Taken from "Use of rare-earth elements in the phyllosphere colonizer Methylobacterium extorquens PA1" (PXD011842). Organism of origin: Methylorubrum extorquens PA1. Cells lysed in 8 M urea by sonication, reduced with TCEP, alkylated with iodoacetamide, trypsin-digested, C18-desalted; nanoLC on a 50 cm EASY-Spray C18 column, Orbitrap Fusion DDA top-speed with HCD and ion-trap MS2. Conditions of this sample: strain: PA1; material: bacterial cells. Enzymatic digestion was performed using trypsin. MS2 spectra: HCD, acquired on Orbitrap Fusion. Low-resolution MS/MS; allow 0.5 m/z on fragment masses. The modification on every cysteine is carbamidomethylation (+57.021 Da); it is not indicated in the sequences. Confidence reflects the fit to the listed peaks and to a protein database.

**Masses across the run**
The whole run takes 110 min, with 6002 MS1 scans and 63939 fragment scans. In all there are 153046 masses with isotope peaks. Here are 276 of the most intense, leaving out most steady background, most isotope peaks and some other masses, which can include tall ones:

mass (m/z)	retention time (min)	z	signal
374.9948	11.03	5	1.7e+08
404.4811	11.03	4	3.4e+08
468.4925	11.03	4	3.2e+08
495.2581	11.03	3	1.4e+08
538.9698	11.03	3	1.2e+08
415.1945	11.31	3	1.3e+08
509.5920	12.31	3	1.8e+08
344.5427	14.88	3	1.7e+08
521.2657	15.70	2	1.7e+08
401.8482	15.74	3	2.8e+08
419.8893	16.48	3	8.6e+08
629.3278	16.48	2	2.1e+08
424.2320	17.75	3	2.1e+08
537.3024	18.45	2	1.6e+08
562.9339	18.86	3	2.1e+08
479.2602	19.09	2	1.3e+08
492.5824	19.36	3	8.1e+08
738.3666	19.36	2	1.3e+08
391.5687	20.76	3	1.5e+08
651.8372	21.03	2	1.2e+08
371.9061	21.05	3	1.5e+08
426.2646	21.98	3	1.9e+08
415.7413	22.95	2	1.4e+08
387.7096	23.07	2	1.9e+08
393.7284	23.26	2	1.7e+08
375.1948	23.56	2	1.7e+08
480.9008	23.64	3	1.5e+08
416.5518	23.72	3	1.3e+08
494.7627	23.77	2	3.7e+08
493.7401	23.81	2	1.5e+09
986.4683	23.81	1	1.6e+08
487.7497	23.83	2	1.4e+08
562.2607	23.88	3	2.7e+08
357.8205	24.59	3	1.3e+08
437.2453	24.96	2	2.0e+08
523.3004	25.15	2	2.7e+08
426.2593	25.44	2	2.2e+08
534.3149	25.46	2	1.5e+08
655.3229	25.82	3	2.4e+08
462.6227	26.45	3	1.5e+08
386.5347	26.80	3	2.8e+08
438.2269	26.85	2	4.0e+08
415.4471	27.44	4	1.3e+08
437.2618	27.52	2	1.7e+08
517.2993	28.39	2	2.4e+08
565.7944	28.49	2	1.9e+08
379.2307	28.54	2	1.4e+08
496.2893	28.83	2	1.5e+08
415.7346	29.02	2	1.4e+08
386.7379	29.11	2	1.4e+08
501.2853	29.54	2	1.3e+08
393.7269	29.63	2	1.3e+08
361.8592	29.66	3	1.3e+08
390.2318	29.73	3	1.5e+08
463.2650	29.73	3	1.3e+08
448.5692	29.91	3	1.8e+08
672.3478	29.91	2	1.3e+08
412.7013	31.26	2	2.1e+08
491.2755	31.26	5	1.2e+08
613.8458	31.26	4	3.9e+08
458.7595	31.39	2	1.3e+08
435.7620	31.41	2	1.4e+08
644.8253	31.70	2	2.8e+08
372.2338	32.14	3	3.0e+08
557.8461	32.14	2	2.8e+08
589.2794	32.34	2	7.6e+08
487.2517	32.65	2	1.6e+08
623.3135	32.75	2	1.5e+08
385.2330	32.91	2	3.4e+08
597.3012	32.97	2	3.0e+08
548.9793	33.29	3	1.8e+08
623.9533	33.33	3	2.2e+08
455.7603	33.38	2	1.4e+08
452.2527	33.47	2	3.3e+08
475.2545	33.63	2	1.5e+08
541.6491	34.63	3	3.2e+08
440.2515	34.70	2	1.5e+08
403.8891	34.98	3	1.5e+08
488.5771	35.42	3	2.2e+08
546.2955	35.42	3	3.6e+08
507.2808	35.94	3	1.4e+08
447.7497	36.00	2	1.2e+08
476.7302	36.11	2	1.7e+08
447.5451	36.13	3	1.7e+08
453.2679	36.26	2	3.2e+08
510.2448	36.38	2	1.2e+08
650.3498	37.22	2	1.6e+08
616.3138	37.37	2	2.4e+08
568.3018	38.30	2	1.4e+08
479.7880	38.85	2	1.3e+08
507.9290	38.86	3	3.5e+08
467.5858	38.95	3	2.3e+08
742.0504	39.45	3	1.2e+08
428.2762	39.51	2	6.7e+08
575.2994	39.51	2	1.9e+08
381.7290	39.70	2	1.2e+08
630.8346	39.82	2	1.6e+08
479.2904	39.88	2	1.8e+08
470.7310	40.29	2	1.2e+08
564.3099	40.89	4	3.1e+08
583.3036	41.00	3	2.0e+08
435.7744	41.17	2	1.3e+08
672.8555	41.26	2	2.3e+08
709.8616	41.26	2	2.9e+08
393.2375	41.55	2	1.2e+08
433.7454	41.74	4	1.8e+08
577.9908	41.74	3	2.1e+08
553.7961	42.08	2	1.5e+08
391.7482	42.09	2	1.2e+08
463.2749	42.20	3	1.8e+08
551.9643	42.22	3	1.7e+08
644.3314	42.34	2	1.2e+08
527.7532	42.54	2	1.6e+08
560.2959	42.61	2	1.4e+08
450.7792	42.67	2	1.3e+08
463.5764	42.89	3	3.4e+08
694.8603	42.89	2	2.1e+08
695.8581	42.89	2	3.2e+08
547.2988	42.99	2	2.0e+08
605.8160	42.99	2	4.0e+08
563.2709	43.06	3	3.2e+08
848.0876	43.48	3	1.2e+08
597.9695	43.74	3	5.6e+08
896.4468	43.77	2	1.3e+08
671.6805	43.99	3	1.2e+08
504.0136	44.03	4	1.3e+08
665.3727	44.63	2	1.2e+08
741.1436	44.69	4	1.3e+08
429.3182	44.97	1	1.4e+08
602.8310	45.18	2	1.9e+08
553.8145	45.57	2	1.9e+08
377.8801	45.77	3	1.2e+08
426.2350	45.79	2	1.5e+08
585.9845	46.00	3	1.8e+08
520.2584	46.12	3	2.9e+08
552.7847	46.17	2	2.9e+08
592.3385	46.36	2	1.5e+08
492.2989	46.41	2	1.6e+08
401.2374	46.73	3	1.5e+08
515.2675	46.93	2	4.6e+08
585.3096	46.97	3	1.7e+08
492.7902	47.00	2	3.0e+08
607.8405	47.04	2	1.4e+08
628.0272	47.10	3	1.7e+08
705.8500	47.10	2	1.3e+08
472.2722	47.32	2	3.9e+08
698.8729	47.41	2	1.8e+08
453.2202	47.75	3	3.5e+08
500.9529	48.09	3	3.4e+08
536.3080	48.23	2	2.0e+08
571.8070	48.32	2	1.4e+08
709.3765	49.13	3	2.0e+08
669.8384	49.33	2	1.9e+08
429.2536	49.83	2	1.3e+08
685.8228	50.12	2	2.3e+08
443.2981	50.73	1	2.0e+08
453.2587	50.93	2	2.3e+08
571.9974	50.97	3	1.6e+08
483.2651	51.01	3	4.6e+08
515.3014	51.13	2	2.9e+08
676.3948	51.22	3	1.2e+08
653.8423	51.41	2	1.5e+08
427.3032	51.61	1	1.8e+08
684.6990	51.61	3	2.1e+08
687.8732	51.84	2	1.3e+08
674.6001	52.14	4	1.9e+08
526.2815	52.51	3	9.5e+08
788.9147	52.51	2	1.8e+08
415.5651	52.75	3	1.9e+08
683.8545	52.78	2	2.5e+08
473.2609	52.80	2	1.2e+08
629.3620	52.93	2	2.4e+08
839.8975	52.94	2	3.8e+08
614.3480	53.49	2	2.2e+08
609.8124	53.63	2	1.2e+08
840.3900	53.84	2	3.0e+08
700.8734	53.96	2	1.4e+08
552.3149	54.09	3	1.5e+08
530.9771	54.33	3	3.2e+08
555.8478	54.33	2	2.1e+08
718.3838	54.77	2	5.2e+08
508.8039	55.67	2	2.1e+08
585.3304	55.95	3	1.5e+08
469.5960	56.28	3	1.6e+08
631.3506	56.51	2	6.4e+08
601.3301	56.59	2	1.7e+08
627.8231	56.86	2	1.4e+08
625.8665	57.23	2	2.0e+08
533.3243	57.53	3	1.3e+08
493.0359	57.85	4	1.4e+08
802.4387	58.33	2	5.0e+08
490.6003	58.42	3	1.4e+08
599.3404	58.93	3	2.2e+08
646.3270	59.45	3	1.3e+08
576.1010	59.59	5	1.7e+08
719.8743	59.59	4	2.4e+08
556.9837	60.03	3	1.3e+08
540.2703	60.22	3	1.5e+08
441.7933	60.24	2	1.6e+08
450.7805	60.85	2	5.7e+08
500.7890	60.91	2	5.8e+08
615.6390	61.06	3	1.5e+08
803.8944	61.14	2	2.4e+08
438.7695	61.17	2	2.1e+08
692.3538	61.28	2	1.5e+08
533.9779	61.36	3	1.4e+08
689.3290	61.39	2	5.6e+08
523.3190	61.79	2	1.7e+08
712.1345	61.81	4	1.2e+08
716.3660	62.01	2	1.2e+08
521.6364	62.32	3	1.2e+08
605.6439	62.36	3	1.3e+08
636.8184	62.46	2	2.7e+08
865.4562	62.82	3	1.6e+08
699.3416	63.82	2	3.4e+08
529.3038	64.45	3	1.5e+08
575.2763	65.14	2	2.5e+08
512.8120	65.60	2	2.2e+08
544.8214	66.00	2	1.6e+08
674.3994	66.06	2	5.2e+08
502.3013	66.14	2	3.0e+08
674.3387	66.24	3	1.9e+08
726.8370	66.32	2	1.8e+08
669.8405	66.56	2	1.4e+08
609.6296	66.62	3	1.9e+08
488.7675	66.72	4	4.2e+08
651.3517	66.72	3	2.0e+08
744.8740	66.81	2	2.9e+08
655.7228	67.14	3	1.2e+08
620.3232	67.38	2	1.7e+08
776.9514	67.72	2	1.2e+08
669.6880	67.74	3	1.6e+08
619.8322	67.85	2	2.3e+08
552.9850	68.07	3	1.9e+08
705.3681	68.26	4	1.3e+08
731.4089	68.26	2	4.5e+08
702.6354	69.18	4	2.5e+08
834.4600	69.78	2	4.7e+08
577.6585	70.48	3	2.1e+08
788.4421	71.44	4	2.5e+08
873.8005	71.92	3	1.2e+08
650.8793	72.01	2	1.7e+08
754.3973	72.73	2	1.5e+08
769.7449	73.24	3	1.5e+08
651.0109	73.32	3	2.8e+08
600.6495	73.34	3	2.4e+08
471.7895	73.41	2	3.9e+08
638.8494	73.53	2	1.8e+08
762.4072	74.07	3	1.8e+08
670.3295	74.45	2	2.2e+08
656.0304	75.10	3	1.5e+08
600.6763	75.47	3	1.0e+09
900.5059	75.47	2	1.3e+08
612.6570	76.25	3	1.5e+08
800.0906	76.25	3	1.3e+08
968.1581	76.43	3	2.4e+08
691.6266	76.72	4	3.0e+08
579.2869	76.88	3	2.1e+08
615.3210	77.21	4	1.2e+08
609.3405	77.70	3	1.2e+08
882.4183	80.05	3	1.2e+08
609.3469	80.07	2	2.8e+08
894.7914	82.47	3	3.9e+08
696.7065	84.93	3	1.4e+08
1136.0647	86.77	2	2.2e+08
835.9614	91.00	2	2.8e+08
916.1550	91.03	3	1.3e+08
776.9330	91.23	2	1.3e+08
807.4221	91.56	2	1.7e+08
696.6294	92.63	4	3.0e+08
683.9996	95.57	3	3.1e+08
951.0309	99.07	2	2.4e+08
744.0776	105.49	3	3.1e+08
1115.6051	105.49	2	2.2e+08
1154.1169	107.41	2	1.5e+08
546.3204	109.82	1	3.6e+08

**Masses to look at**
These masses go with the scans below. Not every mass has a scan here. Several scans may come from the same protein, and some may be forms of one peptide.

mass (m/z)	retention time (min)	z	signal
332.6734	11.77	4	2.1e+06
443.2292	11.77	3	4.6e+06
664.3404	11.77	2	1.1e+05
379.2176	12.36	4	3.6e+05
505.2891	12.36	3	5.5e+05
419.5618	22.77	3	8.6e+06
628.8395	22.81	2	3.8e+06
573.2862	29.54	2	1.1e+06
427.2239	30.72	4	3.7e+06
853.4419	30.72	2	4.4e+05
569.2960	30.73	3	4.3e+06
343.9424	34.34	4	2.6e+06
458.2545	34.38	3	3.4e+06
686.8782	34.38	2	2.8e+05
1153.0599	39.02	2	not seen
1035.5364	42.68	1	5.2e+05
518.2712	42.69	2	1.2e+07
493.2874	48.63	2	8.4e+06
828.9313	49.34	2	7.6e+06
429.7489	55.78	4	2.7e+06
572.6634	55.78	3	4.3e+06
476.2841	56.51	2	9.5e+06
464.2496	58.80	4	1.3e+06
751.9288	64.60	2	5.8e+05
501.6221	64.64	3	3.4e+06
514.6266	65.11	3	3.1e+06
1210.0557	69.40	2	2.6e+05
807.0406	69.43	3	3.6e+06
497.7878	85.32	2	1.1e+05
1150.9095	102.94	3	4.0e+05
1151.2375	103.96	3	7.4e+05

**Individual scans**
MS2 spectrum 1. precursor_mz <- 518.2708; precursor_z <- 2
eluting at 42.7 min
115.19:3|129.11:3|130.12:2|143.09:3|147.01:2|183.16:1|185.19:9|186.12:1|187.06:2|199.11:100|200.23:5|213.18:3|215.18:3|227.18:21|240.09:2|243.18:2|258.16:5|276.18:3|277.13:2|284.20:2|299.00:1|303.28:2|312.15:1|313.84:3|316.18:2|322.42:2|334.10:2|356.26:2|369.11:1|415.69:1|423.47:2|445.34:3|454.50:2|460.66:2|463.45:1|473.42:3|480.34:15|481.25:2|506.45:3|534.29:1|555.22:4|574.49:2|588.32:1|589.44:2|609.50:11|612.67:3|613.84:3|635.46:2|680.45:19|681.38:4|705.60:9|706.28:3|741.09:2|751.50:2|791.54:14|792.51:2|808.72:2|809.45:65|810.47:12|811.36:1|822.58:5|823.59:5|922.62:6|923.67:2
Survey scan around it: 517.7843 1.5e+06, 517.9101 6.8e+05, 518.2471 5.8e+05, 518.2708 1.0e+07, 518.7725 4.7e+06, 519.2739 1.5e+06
Fragment matches:
* 147.01 = y1 +K
* 276.18 = y2 +E
* 423.47 = y3 +F
* 480.34 = y4 +G
* 609.50 = y5 +E
* 680.45 = y6 +A
* 809.45 = y7 +E
* 922.62 = y8 +I
* 227.18 = b2 +LI
* 356.26 = b3 +E
* 129.11 = y1-18
* 258.16 = y2-18
* 791.54 = y7-18
* 199.11 = a2
* 481.25 = y4 13C
* 681.38 = y6 13C
* 810.47 = y7 13C
* 923.67 = y8 13C
Peptide matches:
#1 LIEAEGFEK (prob. 0.99)
Source protein: 2-oxoglutarate dehydrogenase E1 component (BK022_07270, A0A1S1P2J4, Methylorubrum extorquens)

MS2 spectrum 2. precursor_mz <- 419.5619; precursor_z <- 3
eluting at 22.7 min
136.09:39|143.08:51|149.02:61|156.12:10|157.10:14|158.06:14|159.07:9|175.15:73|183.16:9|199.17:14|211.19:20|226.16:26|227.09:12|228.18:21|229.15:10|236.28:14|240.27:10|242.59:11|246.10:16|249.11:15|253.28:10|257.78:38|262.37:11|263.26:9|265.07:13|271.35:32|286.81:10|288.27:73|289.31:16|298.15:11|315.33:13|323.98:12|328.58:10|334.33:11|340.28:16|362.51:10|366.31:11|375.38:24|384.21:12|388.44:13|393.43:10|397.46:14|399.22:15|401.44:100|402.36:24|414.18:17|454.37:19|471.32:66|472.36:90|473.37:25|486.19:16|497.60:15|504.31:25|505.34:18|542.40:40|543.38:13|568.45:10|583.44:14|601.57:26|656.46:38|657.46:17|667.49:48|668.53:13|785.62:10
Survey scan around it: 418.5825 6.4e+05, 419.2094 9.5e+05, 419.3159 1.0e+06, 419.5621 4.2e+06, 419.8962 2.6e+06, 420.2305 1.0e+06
Fragment matches:
* 175.15 = y1 +R
* 288.27 = y2 +L
* 401.44 = y3 +L
* 472.36 = y4 +A
* 228.18 = b2 +AR
* 471.32 = b4 +QD
* 236.28 = b4^2+
* 542.40 = b5 +A
* 656.46 = b6 +N
* 393.43 = b7^2+ +E
* 211.19 = b2-17
* 454.37 = y4-18 or b4-17
* 402.36 = y3 13C
* 473.37 = y4 13C
* 543.38 = b5 13C
* 657.46 = b6 13C
Peptide matches:
#1 ARQDANEALLR (prob. 0.99)
Source protein: 2-oxoglutarate dehydrogenase E1 component (BK022_07270, A0A1S1P2J4, Methylorubrum extorquens)

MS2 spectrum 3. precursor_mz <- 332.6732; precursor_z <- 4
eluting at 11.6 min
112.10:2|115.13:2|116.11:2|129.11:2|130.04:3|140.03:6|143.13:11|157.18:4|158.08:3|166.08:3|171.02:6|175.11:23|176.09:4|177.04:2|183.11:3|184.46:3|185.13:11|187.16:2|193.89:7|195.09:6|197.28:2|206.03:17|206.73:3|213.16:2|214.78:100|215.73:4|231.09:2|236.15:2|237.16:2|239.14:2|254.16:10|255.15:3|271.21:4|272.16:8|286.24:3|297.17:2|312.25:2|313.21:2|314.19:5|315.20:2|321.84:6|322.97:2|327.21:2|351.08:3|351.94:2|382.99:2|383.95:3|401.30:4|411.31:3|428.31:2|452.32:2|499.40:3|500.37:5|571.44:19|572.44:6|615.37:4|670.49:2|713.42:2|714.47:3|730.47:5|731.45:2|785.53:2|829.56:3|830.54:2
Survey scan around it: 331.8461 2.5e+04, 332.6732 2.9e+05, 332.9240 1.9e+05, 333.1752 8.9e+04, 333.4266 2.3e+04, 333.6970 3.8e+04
Fragment matches:
* 175.11 = y1 +R
* 214.78 = y3^2+ +PR
* 272.16 = y4^2+ +D
* 171.02 = b2 +AV
* 327.21 = b3 +R
* 571.44 = b5 +ED
* 670.49 = b6 +V
* 499.40 = b9^2+ +DDP
* 313.21 = y2-18
* 143.13 = a2
* 572.44 = b5 13C
Peptide matches:
#1 AVREDVDDPRR (prob. 0.99)
Source protein: 2-oxoglutarate dehydrogenase E1 component (BK022_07270, A0A1S1P2J4, Methylorubrum extorquens)

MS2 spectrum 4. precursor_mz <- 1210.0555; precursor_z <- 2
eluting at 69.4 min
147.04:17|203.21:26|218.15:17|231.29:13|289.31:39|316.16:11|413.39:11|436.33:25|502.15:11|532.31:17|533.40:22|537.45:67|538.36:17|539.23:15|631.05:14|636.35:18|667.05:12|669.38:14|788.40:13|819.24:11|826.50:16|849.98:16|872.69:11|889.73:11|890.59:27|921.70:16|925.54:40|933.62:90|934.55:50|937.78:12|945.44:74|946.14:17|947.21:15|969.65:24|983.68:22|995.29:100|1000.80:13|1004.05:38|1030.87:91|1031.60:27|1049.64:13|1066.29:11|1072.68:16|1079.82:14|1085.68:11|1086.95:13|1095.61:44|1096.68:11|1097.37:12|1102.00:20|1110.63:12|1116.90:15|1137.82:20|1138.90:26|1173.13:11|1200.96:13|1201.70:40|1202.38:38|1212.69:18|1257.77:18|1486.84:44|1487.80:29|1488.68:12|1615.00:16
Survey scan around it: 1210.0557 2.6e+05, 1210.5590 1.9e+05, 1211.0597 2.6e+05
Fragment matches:
* 218.15 = y2 +AK
* 289.31 = y3 +A
* 436.33 = y4 +F
* 537.45 = y5 +T
* 636.35 = y6 +V
* 933.62 = y9 +PEA
* 995.29 = y18^2+
* 1030.87 = y19^2+ +A
* 231.29 = b2 +MV
* 788.40 = b7
* 925.54 = b8 +H
* 1085.68 = b9 +C
* 1486.84 = b13
* 1066.29 = b19^2+
* 1031.60 = y10-17
* 413.39 = b4-18
* 203.21 = a2
* 1200.96 = precursor-18^2+
* 538.36 = y5 13C
* 934.55 = y9 13C
* 1487.80 = b13 13C
Peptide matches:
#1 MVEAPIFHCNGDDPEAVTFAAK (prob. 0.99)
Source protein: 2-oxoglutarate dehydrogenase E1 component (BK022_07270, A0A1S1P2J4, Methylorubrum extorquens)

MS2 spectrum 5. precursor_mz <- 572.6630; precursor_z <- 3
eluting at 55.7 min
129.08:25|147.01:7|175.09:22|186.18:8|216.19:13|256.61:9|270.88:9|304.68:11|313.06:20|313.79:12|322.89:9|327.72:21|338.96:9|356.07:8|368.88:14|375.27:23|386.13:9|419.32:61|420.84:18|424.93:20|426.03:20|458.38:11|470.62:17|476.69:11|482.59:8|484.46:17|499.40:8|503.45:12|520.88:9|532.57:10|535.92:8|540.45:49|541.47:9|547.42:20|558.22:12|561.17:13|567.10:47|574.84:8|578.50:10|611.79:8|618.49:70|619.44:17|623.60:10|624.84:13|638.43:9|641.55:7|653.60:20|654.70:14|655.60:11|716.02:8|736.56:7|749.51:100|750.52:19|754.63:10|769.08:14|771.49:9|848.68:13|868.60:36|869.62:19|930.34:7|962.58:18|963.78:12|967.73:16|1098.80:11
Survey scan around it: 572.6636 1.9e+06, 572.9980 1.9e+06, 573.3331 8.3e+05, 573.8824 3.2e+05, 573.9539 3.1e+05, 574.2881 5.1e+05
Fragment matches:
* 175.09 = y1 +R
* 419.32 = y3 +PF
* 547.42 = y4 +K
* 618.49 = y5 +A
* 749.51 = y6 +M
* 375.27 = y6^2+
* 848.68 = y7 +V
* 424.93 = y7^2+
* 962.58 = y8 +N
* 532.57 = y9^2+ +T
* 638.43 = y11^2+ +VL
* 540.45 = b5
* 270.88 = b5^2+
* 653.60 = b6 +L
* 754.63 = b7 +T
* 868.60 = b8 +N
* 967.73 = b9 +V
* 484.46 = b9^2+
* 1098.80 = b10 +M
* 771.49 = b14^2+
* 736.56 = b7-18
* 368.88 = b7-18^2+
* 186.18 = a2
* 426.03 = b8-18^2+ or y11^3+
* 567.10 = precursor-18^3+
* 541.47 = b5 13C
* 619.44 = y5 13C
* 750.52 = y6 13C
* 869.62 = b8 13C
* 963.78 = y8 13C
Peptide matches:
#1 GRLNVLTNVMAKPFR (prob. 0.99)
Source protein: 2-oxoglutarate dehydrogenase E1 component (BK022_07270, A0A1S1P2J4, Methylorubrum extorquens)

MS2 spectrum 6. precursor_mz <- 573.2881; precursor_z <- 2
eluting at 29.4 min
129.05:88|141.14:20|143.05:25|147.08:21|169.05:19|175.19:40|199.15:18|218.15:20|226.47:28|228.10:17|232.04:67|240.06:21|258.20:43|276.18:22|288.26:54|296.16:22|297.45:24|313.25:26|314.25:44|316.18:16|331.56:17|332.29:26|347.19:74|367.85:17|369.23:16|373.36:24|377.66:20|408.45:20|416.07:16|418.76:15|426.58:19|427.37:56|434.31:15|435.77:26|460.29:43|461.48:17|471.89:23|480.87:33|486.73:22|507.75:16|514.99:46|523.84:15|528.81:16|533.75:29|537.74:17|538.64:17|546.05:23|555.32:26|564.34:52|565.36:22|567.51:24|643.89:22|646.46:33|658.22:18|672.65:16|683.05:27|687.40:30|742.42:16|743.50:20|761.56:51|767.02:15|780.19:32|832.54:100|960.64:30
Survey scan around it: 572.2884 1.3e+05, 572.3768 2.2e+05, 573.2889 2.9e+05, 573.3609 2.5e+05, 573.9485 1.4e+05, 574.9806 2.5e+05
Fragment matches:
* 175.19 = y1 +R
* 232.04 = y2 +G
* 347.19 = y3 +D
* 460.29 = y4 +L
* 646.46 = y5 +W
* 761.56 = y6 +D
* 832.54 = y7 +A
* 960.64 = y8 +K
* 480.87 = y8^2+
* 314.25 = b3 +ANK
* 169.05 = b2-17
* 296.16 = b3-18
* 564.34 = precursor-18^2+
* 461.48 = y4 13C
Peptide matches:
#1 ANKADWLDGR (prob. 0.99)
Source protein: 2-oxoglutarate dehydrogenase E1 component (BK022_07270, A0A1S1P2J4, Methylorubrum extorquens)

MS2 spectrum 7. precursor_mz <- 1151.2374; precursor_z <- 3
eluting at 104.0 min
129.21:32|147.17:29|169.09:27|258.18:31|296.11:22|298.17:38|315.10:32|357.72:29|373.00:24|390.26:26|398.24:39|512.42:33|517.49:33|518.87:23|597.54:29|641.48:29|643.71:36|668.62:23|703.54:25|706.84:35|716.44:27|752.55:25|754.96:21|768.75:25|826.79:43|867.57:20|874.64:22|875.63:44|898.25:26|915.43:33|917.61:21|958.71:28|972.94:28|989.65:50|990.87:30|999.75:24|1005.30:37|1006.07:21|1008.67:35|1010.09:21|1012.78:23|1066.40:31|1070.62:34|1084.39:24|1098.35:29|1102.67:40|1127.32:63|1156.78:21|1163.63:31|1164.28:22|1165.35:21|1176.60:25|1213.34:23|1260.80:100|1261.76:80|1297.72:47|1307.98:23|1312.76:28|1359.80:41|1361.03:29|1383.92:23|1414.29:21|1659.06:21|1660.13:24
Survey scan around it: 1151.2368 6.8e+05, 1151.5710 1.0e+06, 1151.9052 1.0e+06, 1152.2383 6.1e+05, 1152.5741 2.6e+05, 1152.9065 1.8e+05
Fragment matches:
* 147.17 = y1 +K
* 517.49 = y5
* 703.54 = y6 +W
* 874.64 = y8 +GN
* 989.65 = y9 +D
* 1102.67 = y10 +L
* 1260.80 = y12 +SA
* 1359.80 = y13 +V
* 1659.06 = y16 +GEI
* 972.94 = y19^2+ +VAN(deam)
* 1070.62 = y21^2+ +PV
* 1163.63 = y22^2+ +W
* 315.10 = b3 +NAE
* 716.44 = b7
* 915.43 = b9 +AK
* 1012.78 = b10 +P
* 1312.76 = b12 +NW
* 754.96 = b14^2+ +PV
* 129.21 = y1-18
* 1156.78 = y11-17
* 169.09 = b2-17
* 298.17 = b3-17
* 1261.76 = y12 13C
Peptide matches:
#1 NAEGASWAKPNWPVVAN(deam)GEIVSALDGNWGALEK (prob. 0.95)
Source protein: 2-oxoglutarate dehydrogenase E1 component (BK022_07270, A0A1S1P2J4, Methylorubrum extorquens)

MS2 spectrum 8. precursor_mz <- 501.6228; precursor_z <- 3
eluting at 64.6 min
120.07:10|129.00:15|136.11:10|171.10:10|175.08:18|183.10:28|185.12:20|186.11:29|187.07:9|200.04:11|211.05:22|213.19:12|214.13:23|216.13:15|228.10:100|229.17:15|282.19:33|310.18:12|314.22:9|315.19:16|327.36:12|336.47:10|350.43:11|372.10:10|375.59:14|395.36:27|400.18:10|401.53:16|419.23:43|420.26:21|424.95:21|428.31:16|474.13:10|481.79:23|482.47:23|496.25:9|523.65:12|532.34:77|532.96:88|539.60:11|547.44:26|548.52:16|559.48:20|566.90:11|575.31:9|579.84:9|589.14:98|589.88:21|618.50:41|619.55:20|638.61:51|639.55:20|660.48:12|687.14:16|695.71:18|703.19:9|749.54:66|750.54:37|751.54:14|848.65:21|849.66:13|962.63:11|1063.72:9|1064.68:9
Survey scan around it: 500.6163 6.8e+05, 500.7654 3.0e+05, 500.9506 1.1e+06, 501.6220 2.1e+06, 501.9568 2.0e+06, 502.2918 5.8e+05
Compared with scan 5, the neutral mass is about 213.12 Da lighter. Shared peaks include scan 5's y5, y6, y6^2+, y7, y7^2+, y8, y9^2+ and y11^2+. Moved by the same mass: scan 5's b5 to 327.36 (b3 here).
Fragment matches:
* 175.08 = y1 +R
* 419.23 = y3 +PF
* 547.44 = y4 +K
* 618.50 = y5 +A
* 749.54 = y6 +M
* 375.59 = y6^2+
* 848.65 = y7 +V
* 424.95 = y7^2+
* 962.63 = y8 +N
* 481.79 = y8^2+
* 1063.72 = y9 +T
* 532.34 = y9^2+
* 589.14 = y10^2+ +L
* 638.61 = y11^2+ +V
* 695.71 = y12^2+ +N
* 228.10 = b2 +LN
* 327.36 = b3 +V
* 310.18 = b3-17 or y5^2+
* 120.07 = Imm-F
* 619.55 = y5 13C
* 750.54 = y6 13C
* 849.66 = y7 13C
Peptide matches:
#1 LNVLTNVMAKPFR (prob. 0.99)
Source protein: 2-oxoglutarate dehydrogenase E1 component (BK022_07270, A0A1S1P2J4, Methylorubrum extorquens)

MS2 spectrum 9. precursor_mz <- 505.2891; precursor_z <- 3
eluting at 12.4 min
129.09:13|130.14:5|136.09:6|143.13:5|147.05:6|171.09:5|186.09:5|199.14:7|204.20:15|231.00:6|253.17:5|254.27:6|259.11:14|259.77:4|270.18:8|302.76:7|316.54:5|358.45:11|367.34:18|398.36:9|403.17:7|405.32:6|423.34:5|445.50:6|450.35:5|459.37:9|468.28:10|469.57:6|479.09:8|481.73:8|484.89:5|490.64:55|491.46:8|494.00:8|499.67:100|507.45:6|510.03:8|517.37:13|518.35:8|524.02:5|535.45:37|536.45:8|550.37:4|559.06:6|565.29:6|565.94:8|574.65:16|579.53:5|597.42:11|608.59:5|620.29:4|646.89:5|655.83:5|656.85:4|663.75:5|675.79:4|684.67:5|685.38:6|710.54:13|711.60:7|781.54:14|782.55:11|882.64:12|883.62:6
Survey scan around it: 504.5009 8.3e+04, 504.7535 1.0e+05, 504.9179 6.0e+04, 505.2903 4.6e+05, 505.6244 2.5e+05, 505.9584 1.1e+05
Fragment matches:
* 204.20 = y2 +GK
* 367.34 = y3 +Y
* 468.28 = y4 +T
* 597.42 = y5 +E
* 710.54 = y6 +L
* 781.54 = y7 +A
* 882.64 = y8 +T
* 490.64 = y9^2+ +P
* 559.06 = y10^2+ +H
* 398.36 = b3 +IRK
* 535.45 = b4 +H
* 459.37 = b8^2+
* 524.02 = b9^2+ +E
* 574.65 = b10^2+ +T
* 684.67 = b12^2+ +YG
* 517.37 = b4-18
* 358.45 = b6-18^2+
* 499.67 = precursor-18^3+
* 536.45 = b4 13C
* 711.60 = y6 13C
* 883.62 = y8 13C
Peptide matches:
#1 IRKHPTALETYGK (prob. 0.99)
Source protein: 2-oxoglutarate dehydrogenase E1 component (BK022_07270, A0A1S1P2J4, Methylorubrum extorquens)

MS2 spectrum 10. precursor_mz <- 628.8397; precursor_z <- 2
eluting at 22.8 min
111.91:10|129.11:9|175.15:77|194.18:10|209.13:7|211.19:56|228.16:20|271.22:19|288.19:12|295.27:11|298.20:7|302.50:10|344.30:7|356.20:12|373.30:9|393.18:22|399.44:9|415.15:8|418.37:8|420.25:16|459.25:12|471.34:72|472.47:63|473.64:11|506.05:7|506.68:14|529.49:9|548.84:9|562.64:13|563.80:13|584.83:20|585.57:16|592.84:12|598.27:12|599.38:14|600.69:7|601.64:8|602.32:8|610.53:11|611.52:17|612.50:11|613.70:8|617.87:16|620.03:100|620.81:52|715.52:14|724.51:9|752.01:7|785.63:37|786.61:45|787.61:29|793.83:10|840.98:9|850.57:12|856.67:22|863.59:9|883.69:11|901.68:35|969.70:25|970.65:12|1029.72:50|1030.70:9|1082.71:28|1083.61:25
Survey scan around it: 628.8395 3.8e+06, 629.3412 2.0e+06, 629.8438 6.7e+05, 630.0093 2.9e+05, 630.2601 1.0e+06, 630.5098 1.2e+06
Same neutral mass as scan 2, at another charge and at about the same time. Shared peaks include scan 2's b2, b4, y1 and y2.
Fragment matches:
* 175.15 = y1 +R
* 288.19 = y2 +L
* 601.64 = y5 +EAL
* 715.52 = y6 +N
* 786.61 = y7 +A
* 901.68 = y8 +D
* 1029.72 = y9 +Q
* 228.16 = b2 +AR
* 356.20 = b3 +Q
* 471.34 = b4 +D
* 785.63 = b7 +ANE
* 856.67 = b8 +A
* 969.70 = b9 +L
* 1082.71 = b10 +L
* 883.69 = y8-18
* 211.19 = b2-17
* 620.03 = precursor-18^2+
* 787.61 = y7 13C
* 970.65 = b9 13C
* 1030.70 = y9 13C
Peptide matches:
#1 ARQDANEALLR (prob. 0.99)
Source protein: 2-oxoglutarate dehydrogenase E1 component (BK022_07270, A0A1S1P2J4, Methylorubrum extorquens)

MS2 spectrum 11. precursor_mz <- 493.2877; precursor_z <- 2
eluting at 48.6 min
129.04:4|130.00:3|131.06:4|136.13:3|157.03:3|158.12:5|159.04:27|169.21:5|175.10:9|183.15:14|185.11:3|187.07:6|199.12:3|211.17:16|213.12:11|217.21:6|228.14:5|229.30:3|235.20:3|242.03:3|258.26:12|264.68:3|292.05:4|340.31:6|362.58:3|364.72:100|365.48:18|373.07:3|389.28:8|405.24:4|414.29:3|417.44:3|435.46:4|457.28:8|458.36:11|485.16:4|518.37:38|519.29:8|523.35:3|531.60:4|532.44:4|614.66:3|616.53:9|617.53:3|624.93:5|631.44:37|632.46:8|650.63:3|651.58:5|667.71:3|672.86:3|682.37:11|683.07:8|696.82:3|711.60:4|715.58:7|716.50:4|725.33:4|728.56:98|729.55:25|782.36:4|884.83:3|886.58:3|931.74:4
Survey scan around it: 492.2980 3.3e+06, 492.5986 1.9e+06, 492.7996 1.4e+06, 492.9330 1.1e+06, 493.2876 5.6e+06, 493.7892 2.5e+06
Fragment matches:
* 175.10 = y1 +R
* 389.28 = y3 +TL
* 518.37 = y4 +E
* 631.44 = y5 +L
* 728.56 = y6 +P
* 364.72 = y6^2+
* 159.04 = b2 +TG
* 258.26 = b3 +V
* 158.12 = y1-17
* 131.06 = a2
* 519.29 = y4 13C
* 632.46 = y5 13C
* 729.55 = y6 13C
Peptide matches:
#1 TGVPLETLR (prob. 0.50)
#2 TGVPIETLR (prob. 0.50)
Source protein: 2-oxoglutarate dehydrogenase E1 component (BK022_07270, A0A1S1P2J4, Methylorubrum extorquens)

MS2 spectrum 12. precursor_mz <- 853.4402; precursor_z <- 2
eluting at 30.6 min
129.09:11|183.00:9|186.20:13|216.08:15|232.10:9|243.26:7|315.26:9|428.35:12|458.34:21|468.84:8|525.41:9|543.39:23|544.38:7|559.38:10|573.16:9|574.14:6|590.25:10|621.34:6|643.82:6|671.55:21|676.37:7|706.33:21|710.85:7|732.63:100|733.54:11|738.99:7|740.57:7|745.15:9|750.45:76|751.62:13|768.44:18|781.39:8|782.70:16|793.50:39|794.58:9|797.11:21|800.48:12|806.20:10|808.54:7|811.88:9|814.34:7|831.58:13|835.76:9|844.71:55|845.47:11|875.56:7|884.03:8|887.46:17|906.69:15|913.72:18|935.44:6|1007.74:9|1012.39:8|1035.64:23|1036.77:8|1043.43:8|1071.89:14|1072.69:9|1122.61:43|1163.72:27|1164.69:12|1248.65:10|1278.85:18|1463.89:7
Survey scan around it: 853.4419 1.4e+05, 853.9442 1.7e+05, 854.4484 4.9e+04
Fragment matches:
* 458.34 = y4
* 559.38 = y5 +T
* 706.33 = y6 +F
* 793.50 = y7 +S
* 906.69 = y8 +I
* 1035.64 = y9 +E
* 1163.72 = y10 +K
* 1278.85 = y11 +D
* 1463.89 = y13 +GK
* 732.63 = y13^2+
* 797.11 = y14^2+ +E
* 243.26 = b2 +IE
* 428.35 = b4 +GK
* 543.39 = b5 +D
* 671.55 = b6 +K
* 800.48 = b7 +E
* 913.72 = b8 +I
* 1248.65 = b11 +SFT
* 525.41 = b5-18
* 844.71 = precursor-18^2+
* 544.38 = b5 13C
* 794.58 = y7 13C
* 1036.77 = y9 13C
* 1164.69 = y10 13C
Peptide matches:
#1 IEGKDKEISFTPEGR (prob. 0.99)
Source protein: 2-oxoglutarate dehydrogenase E1 component (BK022_07270, A0A1S1P2J4, Methylorubrum extorquens)

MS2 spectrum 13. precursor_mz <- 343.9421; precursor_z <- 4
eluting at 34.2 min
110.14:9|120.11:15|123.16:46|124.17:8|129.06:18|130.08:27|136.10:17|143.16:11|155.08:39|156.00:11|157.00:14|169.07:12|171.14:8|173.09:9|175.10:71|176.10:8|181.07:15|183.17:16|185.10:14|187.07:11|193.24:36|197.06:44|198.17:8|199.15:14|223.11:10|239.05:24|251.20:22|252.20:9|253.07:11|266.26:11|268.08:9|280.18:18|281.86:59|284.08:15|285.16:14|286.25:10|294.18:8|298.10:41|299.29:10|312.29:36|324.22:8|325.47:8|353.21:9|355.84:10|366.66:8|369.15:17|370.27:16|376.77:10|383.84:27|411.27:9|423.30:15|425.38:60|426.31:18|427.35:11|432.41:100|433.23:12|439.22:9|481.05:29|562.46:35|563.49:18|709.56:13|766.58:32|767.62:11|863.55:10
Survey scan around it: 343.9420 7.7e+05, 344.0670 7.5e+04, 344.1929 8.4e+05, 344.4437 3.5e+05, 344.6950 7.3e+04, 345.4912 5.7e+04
Fragment matches:
* 175.10 = y1 +R
* 312.29 = y2 +H
* 425.38 = y3 +L
* 562.46 = y4 +H
* 281.86 = y4^2+
* 709.56 = y5 +F
* 766.58 = y6 +G
* 383.84 = y6^2+
* 863.55 = y7 +P
* 432.41 = y7^2+
* 481.05 = y8^2+ +P
* 110.14 = Imm-H
* 120.11 = Imm-F
* 426.31 = y3 13C
* 767.62 = y6 13C
Peptide matches:
#1 ITTPPPGFHLHR (prob. 0.99)
Source protein: 2-oxoglutarate dehydrogenase E1 component (BK022_07270, A0A1S1P2J4, Methylorubrum extorquens)

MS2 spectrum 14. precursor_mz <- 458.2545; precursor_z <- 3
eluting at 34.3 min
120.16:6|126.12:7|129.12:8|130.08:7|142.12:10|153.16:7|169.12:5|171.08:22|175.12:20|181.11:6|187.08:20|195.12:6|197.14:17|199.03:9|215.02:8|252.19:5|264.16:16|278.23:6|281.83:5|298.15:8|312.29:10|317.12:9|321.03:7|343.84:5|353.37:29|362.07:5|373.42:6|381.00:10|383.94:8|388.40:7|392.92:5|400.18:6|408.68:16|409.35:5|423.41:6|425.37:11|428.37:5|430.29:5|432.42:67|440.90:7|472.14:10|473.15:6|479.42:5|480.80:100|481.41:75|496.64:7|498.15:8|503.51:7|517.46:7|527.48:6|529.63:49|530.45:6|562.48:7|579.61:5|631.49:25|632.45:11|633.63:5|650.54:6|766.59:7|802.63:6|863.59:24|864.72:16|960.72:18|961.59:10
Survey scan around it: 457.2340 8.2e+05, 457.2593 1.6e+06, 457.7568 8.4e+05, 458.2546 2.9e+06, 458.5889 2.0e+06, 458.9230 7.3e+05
The same neutral mass as scan 13, in a different charge state and at about the same time. Shared peaks include scan 13's y2, y3, y4, y6, y6^2+, y7, y7^2+ and y8^2+.
Fragment matches:
* 175.12 = y1 +R
* 312.29 = y2 +H
* 425.37 = y3 +L
* 562.48 = y4 +H
* 766.59 = y6 +GF
* 383.94 = y6^2+
* 863.59 = y7 +P
* 432.42 = y7^2+
* 960.72 = y8 +P
* 480.80 = y8^2+
* 529.63 = y9^2+ +P
* 353.37 = y9^3+
* 197.14 = b2-18
* 120.16 = Imm-F
* 864.72 = y7 13C
* 961.59 = y8 13C
Peptide matches:
#1 ITTPPPGFHLHR (prob. 0.99)
Source protein: 2-oxoglutarate dehydrogenase E1 component (BK022_07270, A0A1S1P2J4, Methylorubrum extorquens)

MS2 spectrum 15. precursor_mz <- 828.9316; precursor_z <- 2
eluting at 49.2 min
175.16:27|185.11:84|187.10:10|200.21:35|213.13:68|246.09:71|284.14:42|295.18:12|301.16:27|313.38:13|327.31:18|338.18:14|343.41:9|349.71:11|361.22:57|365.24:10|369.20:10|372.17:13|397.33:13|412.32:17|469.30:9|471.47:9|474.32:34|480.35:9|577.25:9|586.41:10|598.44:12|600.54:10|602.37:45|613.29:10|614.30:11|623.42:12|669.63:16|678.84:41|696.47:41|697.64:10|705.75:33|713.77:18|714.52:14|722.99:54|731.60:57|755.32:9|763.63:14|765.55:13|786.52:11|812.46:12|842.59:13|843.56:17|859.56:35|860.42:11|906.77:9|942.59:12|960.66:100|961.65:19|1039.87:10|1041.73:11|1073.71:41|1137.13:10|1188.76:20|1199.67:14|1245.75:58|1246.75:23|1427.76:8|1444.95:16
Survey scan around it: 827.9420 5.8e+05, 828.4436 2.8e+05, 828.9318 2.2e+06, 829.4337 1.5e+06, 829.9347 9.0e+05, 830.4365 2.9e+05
Fragment matches:
* 175.16 = y1 +R
* 246.09 = y2 +A
* 361.22 = y3 +D
* 474.32 = y4 +L
* 602.37 = y5 +Q
* 731.60 = y6 +E
* 859.56 = y7 +Q
* 960.66 = y8 +T
* 1073.71 = y9 +L
* 1188.76 = y10 +D
* 1245.75 = y11 +G
* 623.42 = y11^2+
* 1444.95 = y13 +AQ
* 722.99 = y13^2+
* 213.13 = b2 +LV
* 284.14 = b3 +A
* 412.32 = b4 +Q
* 469.30 = b5 +G
* 942.59 = y8-18
* 1427.76 = y13-17
* 185.11 = a2
* 860.42 = y7 13C
* 961.65 = y8 13C
* 1246.75 = y11 13C
Peptide matches:
#1 LVAQGDLTQEQLDAR (prob. 0.99)
Source protein: 2-oxoglutarate dehydrogenase E1 component (BK022_07270, A0A1S1P2J4, Methylorubrum extorquens)

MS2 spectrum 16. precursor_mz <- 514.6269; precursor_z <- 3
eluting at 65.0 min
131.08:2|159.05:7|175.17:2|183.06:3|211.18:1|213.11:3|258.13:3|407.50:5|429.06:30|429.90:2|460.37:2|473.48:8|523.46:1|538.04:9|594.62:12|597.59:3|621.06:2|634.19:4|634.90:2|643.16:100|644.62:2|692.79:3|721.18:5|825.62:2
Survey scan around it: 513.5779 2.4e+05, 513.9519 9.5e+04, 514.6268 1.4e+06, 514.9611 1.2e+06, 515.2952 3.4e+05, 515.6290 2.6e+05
Fragment matches:
* 175.17 = y1 +R
* 460.37 = y4 +IAT
* 473.48 = y8^2+
* 538.04 = y9^2+ +E
* 594.62 = y10^2+ +L
* 643.16 = y11^2+ +P
* 429.06 = y11^3+
* 692.79 = y12^2+ +V
* 721.18 = y13^2+ +G
* 159.05 = b2 +TG
* 597.59 = b6
Peptide matches:
#1 TGVPLETLRDIATR (prob. 0.50)
#2 TGVPIETLRDIATR (prob. 0.50)
Source protein: 2-oxoglutarate dehydrogenase E1 component (BK022_07270, A0A1S1P2J4, Methylorubrum extorquens)

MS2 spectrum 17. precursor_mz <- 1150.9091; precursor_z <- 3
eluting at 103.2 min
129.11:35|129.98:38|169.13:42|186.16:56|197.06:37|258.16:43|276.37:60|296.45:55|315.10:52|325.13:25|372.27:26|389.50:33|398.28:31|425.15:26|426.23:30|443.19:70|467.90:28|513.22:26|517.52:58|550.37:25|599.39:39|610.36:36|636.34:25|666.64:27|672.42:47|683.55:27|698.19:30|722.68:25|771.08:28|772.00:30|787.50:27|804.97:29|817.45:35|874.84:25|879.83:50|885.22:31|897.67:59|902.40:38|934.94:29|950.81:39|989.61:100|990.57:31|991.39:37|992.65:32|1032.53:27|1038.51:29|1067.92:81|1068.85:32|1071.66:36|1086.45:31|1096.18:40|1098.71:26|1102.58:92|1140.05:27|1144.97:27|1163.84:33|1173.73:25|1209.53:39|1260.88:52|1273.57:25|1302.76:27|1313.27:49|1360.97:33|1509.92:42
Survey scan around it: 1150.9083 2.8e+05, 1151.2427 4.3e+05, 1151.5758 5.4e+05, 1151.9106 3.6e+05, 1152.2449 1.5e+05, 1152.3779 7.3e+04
Against scan 7, the neutral mass is about 0.98 Da lighter. Shared peaks include scan 7's b3, y5, y8, y9, y10 and y12.
Fragment matches:
* 276.37 = y2 +EK
* 389.50 = y3 +L
* 517.52 = y5 +GA
* 817.45 = y7 +NW
* 874.84 = y8 +G
* 989.61 = y9 +D
* 1102.58 = y10 +L
* 1173.73 = y11 +A
* 1260.88 = y12 +S
* 186.16 = b2 +NA
* 315.10 = b3 +E
* 372.27 = b4 +G
* 443.19 = b5 +A
* 787.50 = b8 +SWA
* 1096.18 = b21^2+
* 1140.05 = b22^2+ +S
* 129.11 = y1-18
* 425.15 = b5-18
* 426.23 = b5-17
* 513.22 = b6-17
* 1098.71 = a11
* 1144.97 = precursor-18^3+
* 990.57 = y9 13C
Peptide matches:
#1 NAEGASWAKPNWPVVANGEIVSALDGNWGALEK (prob. 0.90)
Source protein: 2-oxoglutarate dehydrogenase E1 component (BK022_07270, A0A1S1P2J4, Methylorubrum extorquens)

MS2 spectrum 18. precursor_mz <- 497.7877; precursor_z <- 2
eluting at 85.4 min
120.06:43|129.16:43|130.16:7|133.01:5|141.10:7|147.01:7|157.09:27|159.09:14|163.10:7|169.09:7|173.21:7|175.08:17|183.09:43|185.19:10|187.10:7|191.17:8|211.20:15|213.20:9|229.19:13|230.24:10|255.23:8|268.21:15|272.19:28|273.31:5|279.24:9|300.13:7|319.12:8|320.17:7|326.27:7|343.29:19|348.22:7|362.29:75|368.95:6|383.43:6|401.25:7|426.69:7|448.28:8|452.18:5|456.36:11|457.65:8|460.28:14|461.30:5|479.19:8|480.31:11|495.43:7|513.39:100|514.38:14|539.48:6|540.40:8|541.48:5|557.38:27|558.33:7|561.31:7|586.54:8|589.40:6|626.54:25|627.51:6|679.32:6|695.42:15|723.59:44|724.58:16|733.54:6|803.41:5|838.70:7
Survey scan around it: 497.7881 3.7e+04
Fragment matches:
* 175.08 = y1 +R
* 343.29 = y3 +AP
* 456.36 = y4 +L
* 513.39 = y5 +G
* 626.54 = y6 +I
* 723.59 = y7 +P
* 362.29 = y7^2+
* 157.09 = b1 +(carb)-L
* 539.48 = b5
* 326.27 = y3-17
* 129.16 = a1
* 272.19 = b2 or y2
* 514.38 = y5 13C
* 627.51 = y6 13C
* 724.58 = y7 13C
Peptide matches:
#1 (carb)-LDPIGLAPR (prob. 0.90)
Source protein: 2-oxoglutarate dehydrogenase E1 component (BK022_07270, A0A1S1P2J4, Methylorubrum extorquens)

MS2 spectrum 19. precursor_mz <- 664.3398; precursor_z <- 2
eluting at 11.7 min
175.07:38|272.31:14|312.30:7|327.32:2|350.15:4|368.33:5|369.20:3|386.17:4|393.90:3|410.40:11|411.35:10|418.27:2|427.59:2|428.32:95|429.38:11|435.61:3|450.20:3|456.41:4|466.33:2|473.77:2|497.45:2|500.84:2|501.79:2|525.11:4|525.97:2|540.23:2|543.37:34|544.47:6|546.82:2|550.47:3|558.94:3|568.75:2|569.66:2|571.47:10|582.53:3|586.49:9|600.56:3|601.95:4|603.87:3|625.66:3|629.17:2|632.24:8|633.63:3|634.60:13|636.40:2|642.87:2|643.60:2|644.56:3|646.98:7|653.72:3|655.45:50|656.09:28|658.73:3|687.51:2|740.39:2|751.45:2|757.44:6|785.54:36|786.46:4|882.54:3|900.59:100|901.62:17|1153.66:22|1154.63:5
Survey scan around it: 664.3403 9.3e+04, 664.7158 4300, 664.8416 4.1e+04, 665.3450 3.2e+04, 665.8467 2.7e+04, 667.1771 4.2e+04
Same neutral mass as scan 3, in a different charge state and at about the same time. Shared peaks include that scan's b3, b5 and y1.
Fragment matches:
* 175.07 = y1 +R
* 428.32 = y3 +PR
* 543.37 = y4 +D
* 327.32 = b3 +AVR
* 456.41 = b4 +E
* 571.47 = b5 +D
* 785.54 = b7 +VD
* 900.59 = b8 +D
* 1153.66 = b10 +PR
* 410.40 = y3-18
* 740.39 = y6-17
* 882.54 = b8-18
* 655.45 = precursor-18^2+
* 429.38 = y3 13C
* 544.47 = y4 13C
* 786.46 = b7 13C
* 901.62 = b8 13C
* 1154.63 = b10 13C
Peptide matches:
#1 AVREDVDDPRR (prob. 0.99)
Source protein: 2-oxoglutarate dehydrogenase E1 component (BK022_07270, A0A1S1P2J4, Methylorubrum extorquens)

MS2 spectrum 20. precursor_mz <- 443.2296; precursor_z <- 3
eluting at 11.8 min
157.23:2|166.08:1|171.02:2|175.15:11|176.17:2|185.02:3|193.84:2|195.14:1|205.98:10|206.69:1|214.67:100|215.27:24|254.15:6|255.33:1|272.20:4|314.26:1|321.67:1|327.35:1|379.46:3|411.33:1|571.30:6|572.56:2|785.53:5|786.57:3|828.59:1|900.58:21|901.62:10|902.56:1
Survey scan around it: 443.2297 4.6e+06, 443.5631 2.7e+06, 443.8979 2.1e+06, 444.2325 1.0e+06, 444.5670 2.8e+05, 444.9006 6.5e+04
Same neutral mass as scan 19, in a different charge state and at about the same time. Recurring here: that scan's b5, b7, b8 and y1.
Fragment matches:
* 175.15 = y1 +R
* 214.67 = y3^2+ +PR
* 272.20 = y4^2+ +D
* 379.46 = y6^2+ +VD
* 571.30 = b5
* 785.53 = b7 +VD
* 900.58 = b8 +D
* 786.57 = b7 13C
* 901.62 = b8 13C
Peptide matches:
#1 AVREDVDDPRR (prob. 0.99)
Source protein: 2-oxoglutarate dehydrogenase E1 component (BK022_07270, A0A1S1P2J4, Methylorubrum extorquens)

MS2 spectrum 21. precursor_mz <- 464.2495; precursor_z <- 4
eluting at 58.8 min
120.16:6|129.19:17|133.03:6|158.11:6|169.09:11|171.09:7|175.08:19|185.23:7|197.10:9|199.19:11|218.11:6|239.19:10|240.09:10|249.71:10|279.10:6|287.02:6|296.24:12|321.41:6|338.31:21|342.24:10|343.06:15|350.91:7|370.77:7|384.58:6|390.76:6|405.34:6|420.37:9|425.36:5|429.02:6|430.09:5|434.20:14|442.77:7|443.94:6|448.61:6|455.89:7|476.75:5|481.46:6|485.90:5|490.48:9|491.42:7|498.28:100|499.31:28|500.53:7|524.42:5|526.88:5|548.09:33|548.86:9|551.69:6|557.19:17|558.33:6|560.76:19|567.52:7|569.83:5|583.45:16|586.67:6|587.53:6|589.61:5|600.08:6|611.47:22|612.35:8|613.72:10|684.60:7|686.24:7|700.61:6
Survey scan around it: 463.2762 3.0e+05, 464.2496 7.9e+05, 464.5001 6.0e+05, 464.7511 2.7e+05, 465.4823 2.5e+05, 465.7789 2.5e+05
Fragment matches:
* 175.08 = y1 +R
* 338.31 = y2 +Y
* 498.28 = y3 +C
* 249.71 = y3^2+
* 611.47 = y4 +L
* 485.90 = y7^2+ +IDM
* 129.19 = b2^2+ +QK
* 557.19 = b10^2+
* 239.19 = b2-18
* 490.48 = b9-18^2+
* 548.09 = b10-18^2+
* 120.16 = Imm-F
* 612.35 = y4 13C
Peptide matches:
#1 QKFGKPVVIDMLCYR (prob. 0.99)
Source protein: 2-oxoglutarate dehydrogenase E1 component (BK022_07270, A0A1S1P2J4, Methylorubrum extorquens)

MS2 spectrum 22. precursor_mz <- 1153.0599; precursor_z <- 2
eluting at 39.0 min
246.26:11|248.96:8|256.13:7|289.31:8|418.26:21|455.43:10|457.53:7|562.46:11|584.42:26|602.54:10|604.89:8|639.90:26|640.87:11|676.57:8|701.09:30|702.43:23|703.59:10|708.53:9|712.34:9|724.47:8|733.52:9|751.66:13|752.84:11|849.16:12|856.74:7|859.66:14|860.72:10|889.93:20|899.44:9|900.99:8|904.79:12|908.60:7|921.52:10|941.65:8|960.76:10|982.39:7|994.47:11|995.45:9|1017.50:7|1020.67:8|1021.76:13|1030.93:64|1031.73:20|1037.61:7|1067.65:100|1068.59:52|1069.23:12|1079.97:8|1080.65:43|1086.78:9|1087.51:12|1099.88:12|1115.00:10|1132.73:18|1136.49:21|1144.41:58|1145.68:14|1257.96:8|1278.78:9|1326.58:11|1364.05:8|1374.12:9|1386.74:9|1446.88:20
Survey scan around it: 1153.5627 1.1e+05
Fragment matches:
* 246.26 = y2 +VK
* 418.26 = y4 +GD
* 562.46 = y6 +GS
* 1087.51 = y11
* 1446.88 = y16
* 455.43 = b4
* 584.42 = b5 +E
* 859.66 = b7 +FK
* 1386.74 = b14
* 1030.93 = b21^2+
* 899.44 = b8-17
* 1144.41 = precursor-18^2+
* 860.72 = b7 13C
Peptide matches:
#1 AVFHEFKGGSASPAEVEGSGDVK (prob. 0.99)
Source protein: 2-oxoglutarate dehydrogenase E1 component (BK022_07270, A0A1S1P2J4, Methylorubrum extorquens)

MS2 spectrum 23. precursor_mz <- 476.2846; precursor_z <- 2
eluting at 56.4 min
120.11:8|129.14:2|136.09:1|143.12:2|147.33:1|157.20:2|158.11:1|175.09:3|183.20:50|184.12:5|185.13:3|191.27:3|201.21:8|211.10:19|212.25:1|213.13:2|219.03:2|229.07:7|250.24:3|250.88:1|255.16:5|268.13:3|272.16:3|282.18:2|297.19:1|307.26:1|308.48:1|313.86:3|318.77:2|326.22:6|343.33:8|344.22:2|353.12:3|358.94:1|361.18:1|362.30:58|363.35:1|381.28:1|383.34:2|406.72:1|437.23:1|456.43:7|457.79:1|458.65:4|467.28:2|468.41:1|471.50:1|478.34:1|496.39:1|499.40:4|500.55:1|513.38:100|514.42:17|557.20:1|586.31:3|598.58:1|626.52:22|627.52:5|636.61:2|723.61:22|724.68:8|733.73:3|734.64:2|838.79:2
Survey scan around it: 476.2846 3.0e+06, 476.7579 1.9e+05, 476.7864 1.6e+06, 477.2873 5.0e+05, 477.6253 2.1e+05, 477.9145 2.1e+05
Against scan 18, the neutral mass is about 43.01 Da lighter. Shared peaks include that scan's y1, y3, y4, y5, y6, y7 and y7^2+.
Fragment matches:
* 175.09 = y1 +R
* 272.16 = y2 +P
* 343.33 = y3 +A
* 456.43 = y4 +L
* 513.38 = y5 +G
* 626.52 = y6 +I
* 313.86 = y6^2+
* 723.61 = y7 +P
* 362.30 = y7^2+
* 326.22 = b3 +LDP
* 157.20 = y1-18
* 255.16 = y2-17
* 211.10 = b2-18
* 201.21 = a2
* 514.42 = y5 13C
* 627.52 = y6 13C
* 724.68 = y7 13C
Peptide matches:
#1 LDPIGLAPR (prob. 0.99)
Source protein: 2-oxoglutarate dehydrogenase E1 component (BK022_07270, A0A1S1P2J4, Methylorubrum extorquens)

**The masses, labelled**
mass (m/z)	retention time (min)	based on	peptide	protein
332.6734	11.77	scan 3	AVREDVDDPRR	2-oxoglutarate dehydrogenase E1 component (A0A1S1P2J4)
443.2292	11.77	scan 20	AVREDVDDPRR	2-oxoglutarate dehydrogenase E1 component (A0A1S1P2J4)
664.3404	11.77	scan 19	AVREDVDDPRR	2-oxoglutarate dehydrogenase E1 component (A0A1S1P2J4)
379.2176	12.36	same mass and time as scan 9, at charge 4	IRKHPTALETYGK	2-oxoglutarate dehydrogenase E1 component (A0A1S1P2J4)
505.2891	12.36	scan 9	IRKHPTALETYGK	2-oxoglutarate dehydrogenase E1 component (A0A1S1P2J4)
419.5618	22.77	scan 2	ARQDANEALLR	2-oxoglutarate dehydrogenase E1 component (A0A1S1P2J4)
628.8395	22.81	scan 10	ARQDANEALLR	2-oxoglutarate dehydrogenase E1 component (A0A1S1P2J4)
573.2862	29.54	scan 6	ANKADWLDGR	2-oxoglutarate dehydrogenase E1 component (A0A1S1P2J4)
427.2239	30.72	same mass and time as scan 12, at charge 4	IEGKDKEISFTPEGR	2-oxoglutarate dehydrogenase E1 component (A0A1S1P2J4)
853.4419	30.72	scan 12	IEGKDKEISFTPEGR	2-oxoglutarate dehydrogenase E1 component (A0A1S1P2J4)
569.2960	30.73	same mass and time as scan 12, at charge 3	IEGKDKEISFTPEGR	2-oxoglutarate dehydrogenase E1 component (A0A1S1P2J4)
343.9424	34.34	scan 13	ITTPPPGFHLHR	2-oxoglutarate dehydrogenase E1 component (A0A1S1P2J4)
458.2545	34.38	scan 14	ITTPPPGFHLHR	2-oxoglutarate dehydrogenase E1 component (A0A1S1P2J4)
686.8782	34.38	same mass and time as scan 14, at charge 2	ITTPPPGFHLHR	2-oxoglutarate dehydrogenase E1 component (A0A1S1P2J4)
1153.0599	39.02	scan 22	AVFHEFKGGSASPAEVEGSGDVK	2-oxoglutarate dehydrogenase E1 component (A0A1S1P2J4)
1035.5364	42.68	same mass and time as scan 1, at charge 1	LIEAEGFEK	2-oxoglutarate dehydrogenase E1 component (A0A1S1P2J4)
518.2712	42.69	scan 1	LIEAEGFEK	2-oxoglutarate dehydrogenase E1 component (A0A1S1P2J4)
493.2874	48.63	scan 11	TGVPLETLR (I or L uncertain)	2-oxoglutarate dehydrogenase E1 component (A0A1S1P2J4)
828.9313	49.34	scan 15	LVAQGDLTQEQLDAR	2-oxoglutarate dehydrogenase E1 component (A0A1S1P2J4)
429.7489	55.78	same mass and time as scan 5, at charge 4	GRLNVLTNVMAKPFR	2-oxoglutarate dehydrogenase E1 component (A0A1S1P2J4)
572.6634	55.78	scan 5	GRLNVLTNVMAKPFR	2-oxoglutarate dehydrogenase E1 component (A0A1S1P2J4)
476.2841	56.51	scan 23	LDPIGLAPR	2-oxoglutarate dehydrogenase E1 component (A0A1S1P2J4)
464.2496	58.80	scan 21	QKFGKPVVIDMLCYR	2-oxoglutarate dehydrogenase E1 component (A0A1S1P2J4)
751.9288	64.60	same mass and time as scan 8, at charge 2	LNVLTNVMAKPFR	2-oxoglutarate dehydrogenase E1 component (A0A1S1P2J4)
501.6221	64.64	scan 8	LNVLTNVMAKPFR	2-oxoglutarate dehydrogenase E1 component (A0A1S1P2J4)
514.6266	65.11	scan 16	TGVPLETLRDIATR (I or L uncertain)	2-oxoglutarate dehydrogenase E1 component (A0A1S1P2J4)
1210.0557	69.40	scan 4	MVEAPIFHCNGDDPEAVTFAAK	2-oxoglutarate dehydrogenase E1 component (A0A1S1P2J4)
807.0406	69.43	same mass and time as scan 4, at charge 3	MVEAPIFHCNGDDPEAVTFAAK	2-oxoglutarate dehydrogenase E1 component (A0A1S1P2J4)
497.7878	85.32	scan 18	(carb)-LDPIGLAPR	2-oxoglutarate dehydrogenase E1 component (A0A1S1P2J4)
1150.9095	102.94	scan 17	NAEGASWAKPNWPVVANGEIVSALDGNWGALEK	2-oxoglutarate dehydrogenase E1 component (A0A1S1P2J4)
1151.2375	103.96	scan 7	NAEGASWAKPNWPVVAN(deam)GEIVSALDGNWGALEK	2-oxoglutarate dehydrogenase E1 component (A0A1S1P2J4)

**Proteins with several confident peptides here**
- Scans 1, 2, 3, 4, 5, 6, 7, 8, 9, 10, 11, 12, 13, 14, 15, 16, 17, 18, 19, 20, 21, 22 and 23: 17 peptides of 2-oxoglutarate dehydrogenase E1 component (BK022_07270, A0A1S1P2J4, Methylorubrum extorquens). These scans cover residues 2-12, 59-91, 150-158, 228-242, 249-257, 304-341, 460-481, 488-502, 523-535, 537-551, 571-580, 586-596 and 599-624 of its 996 residues.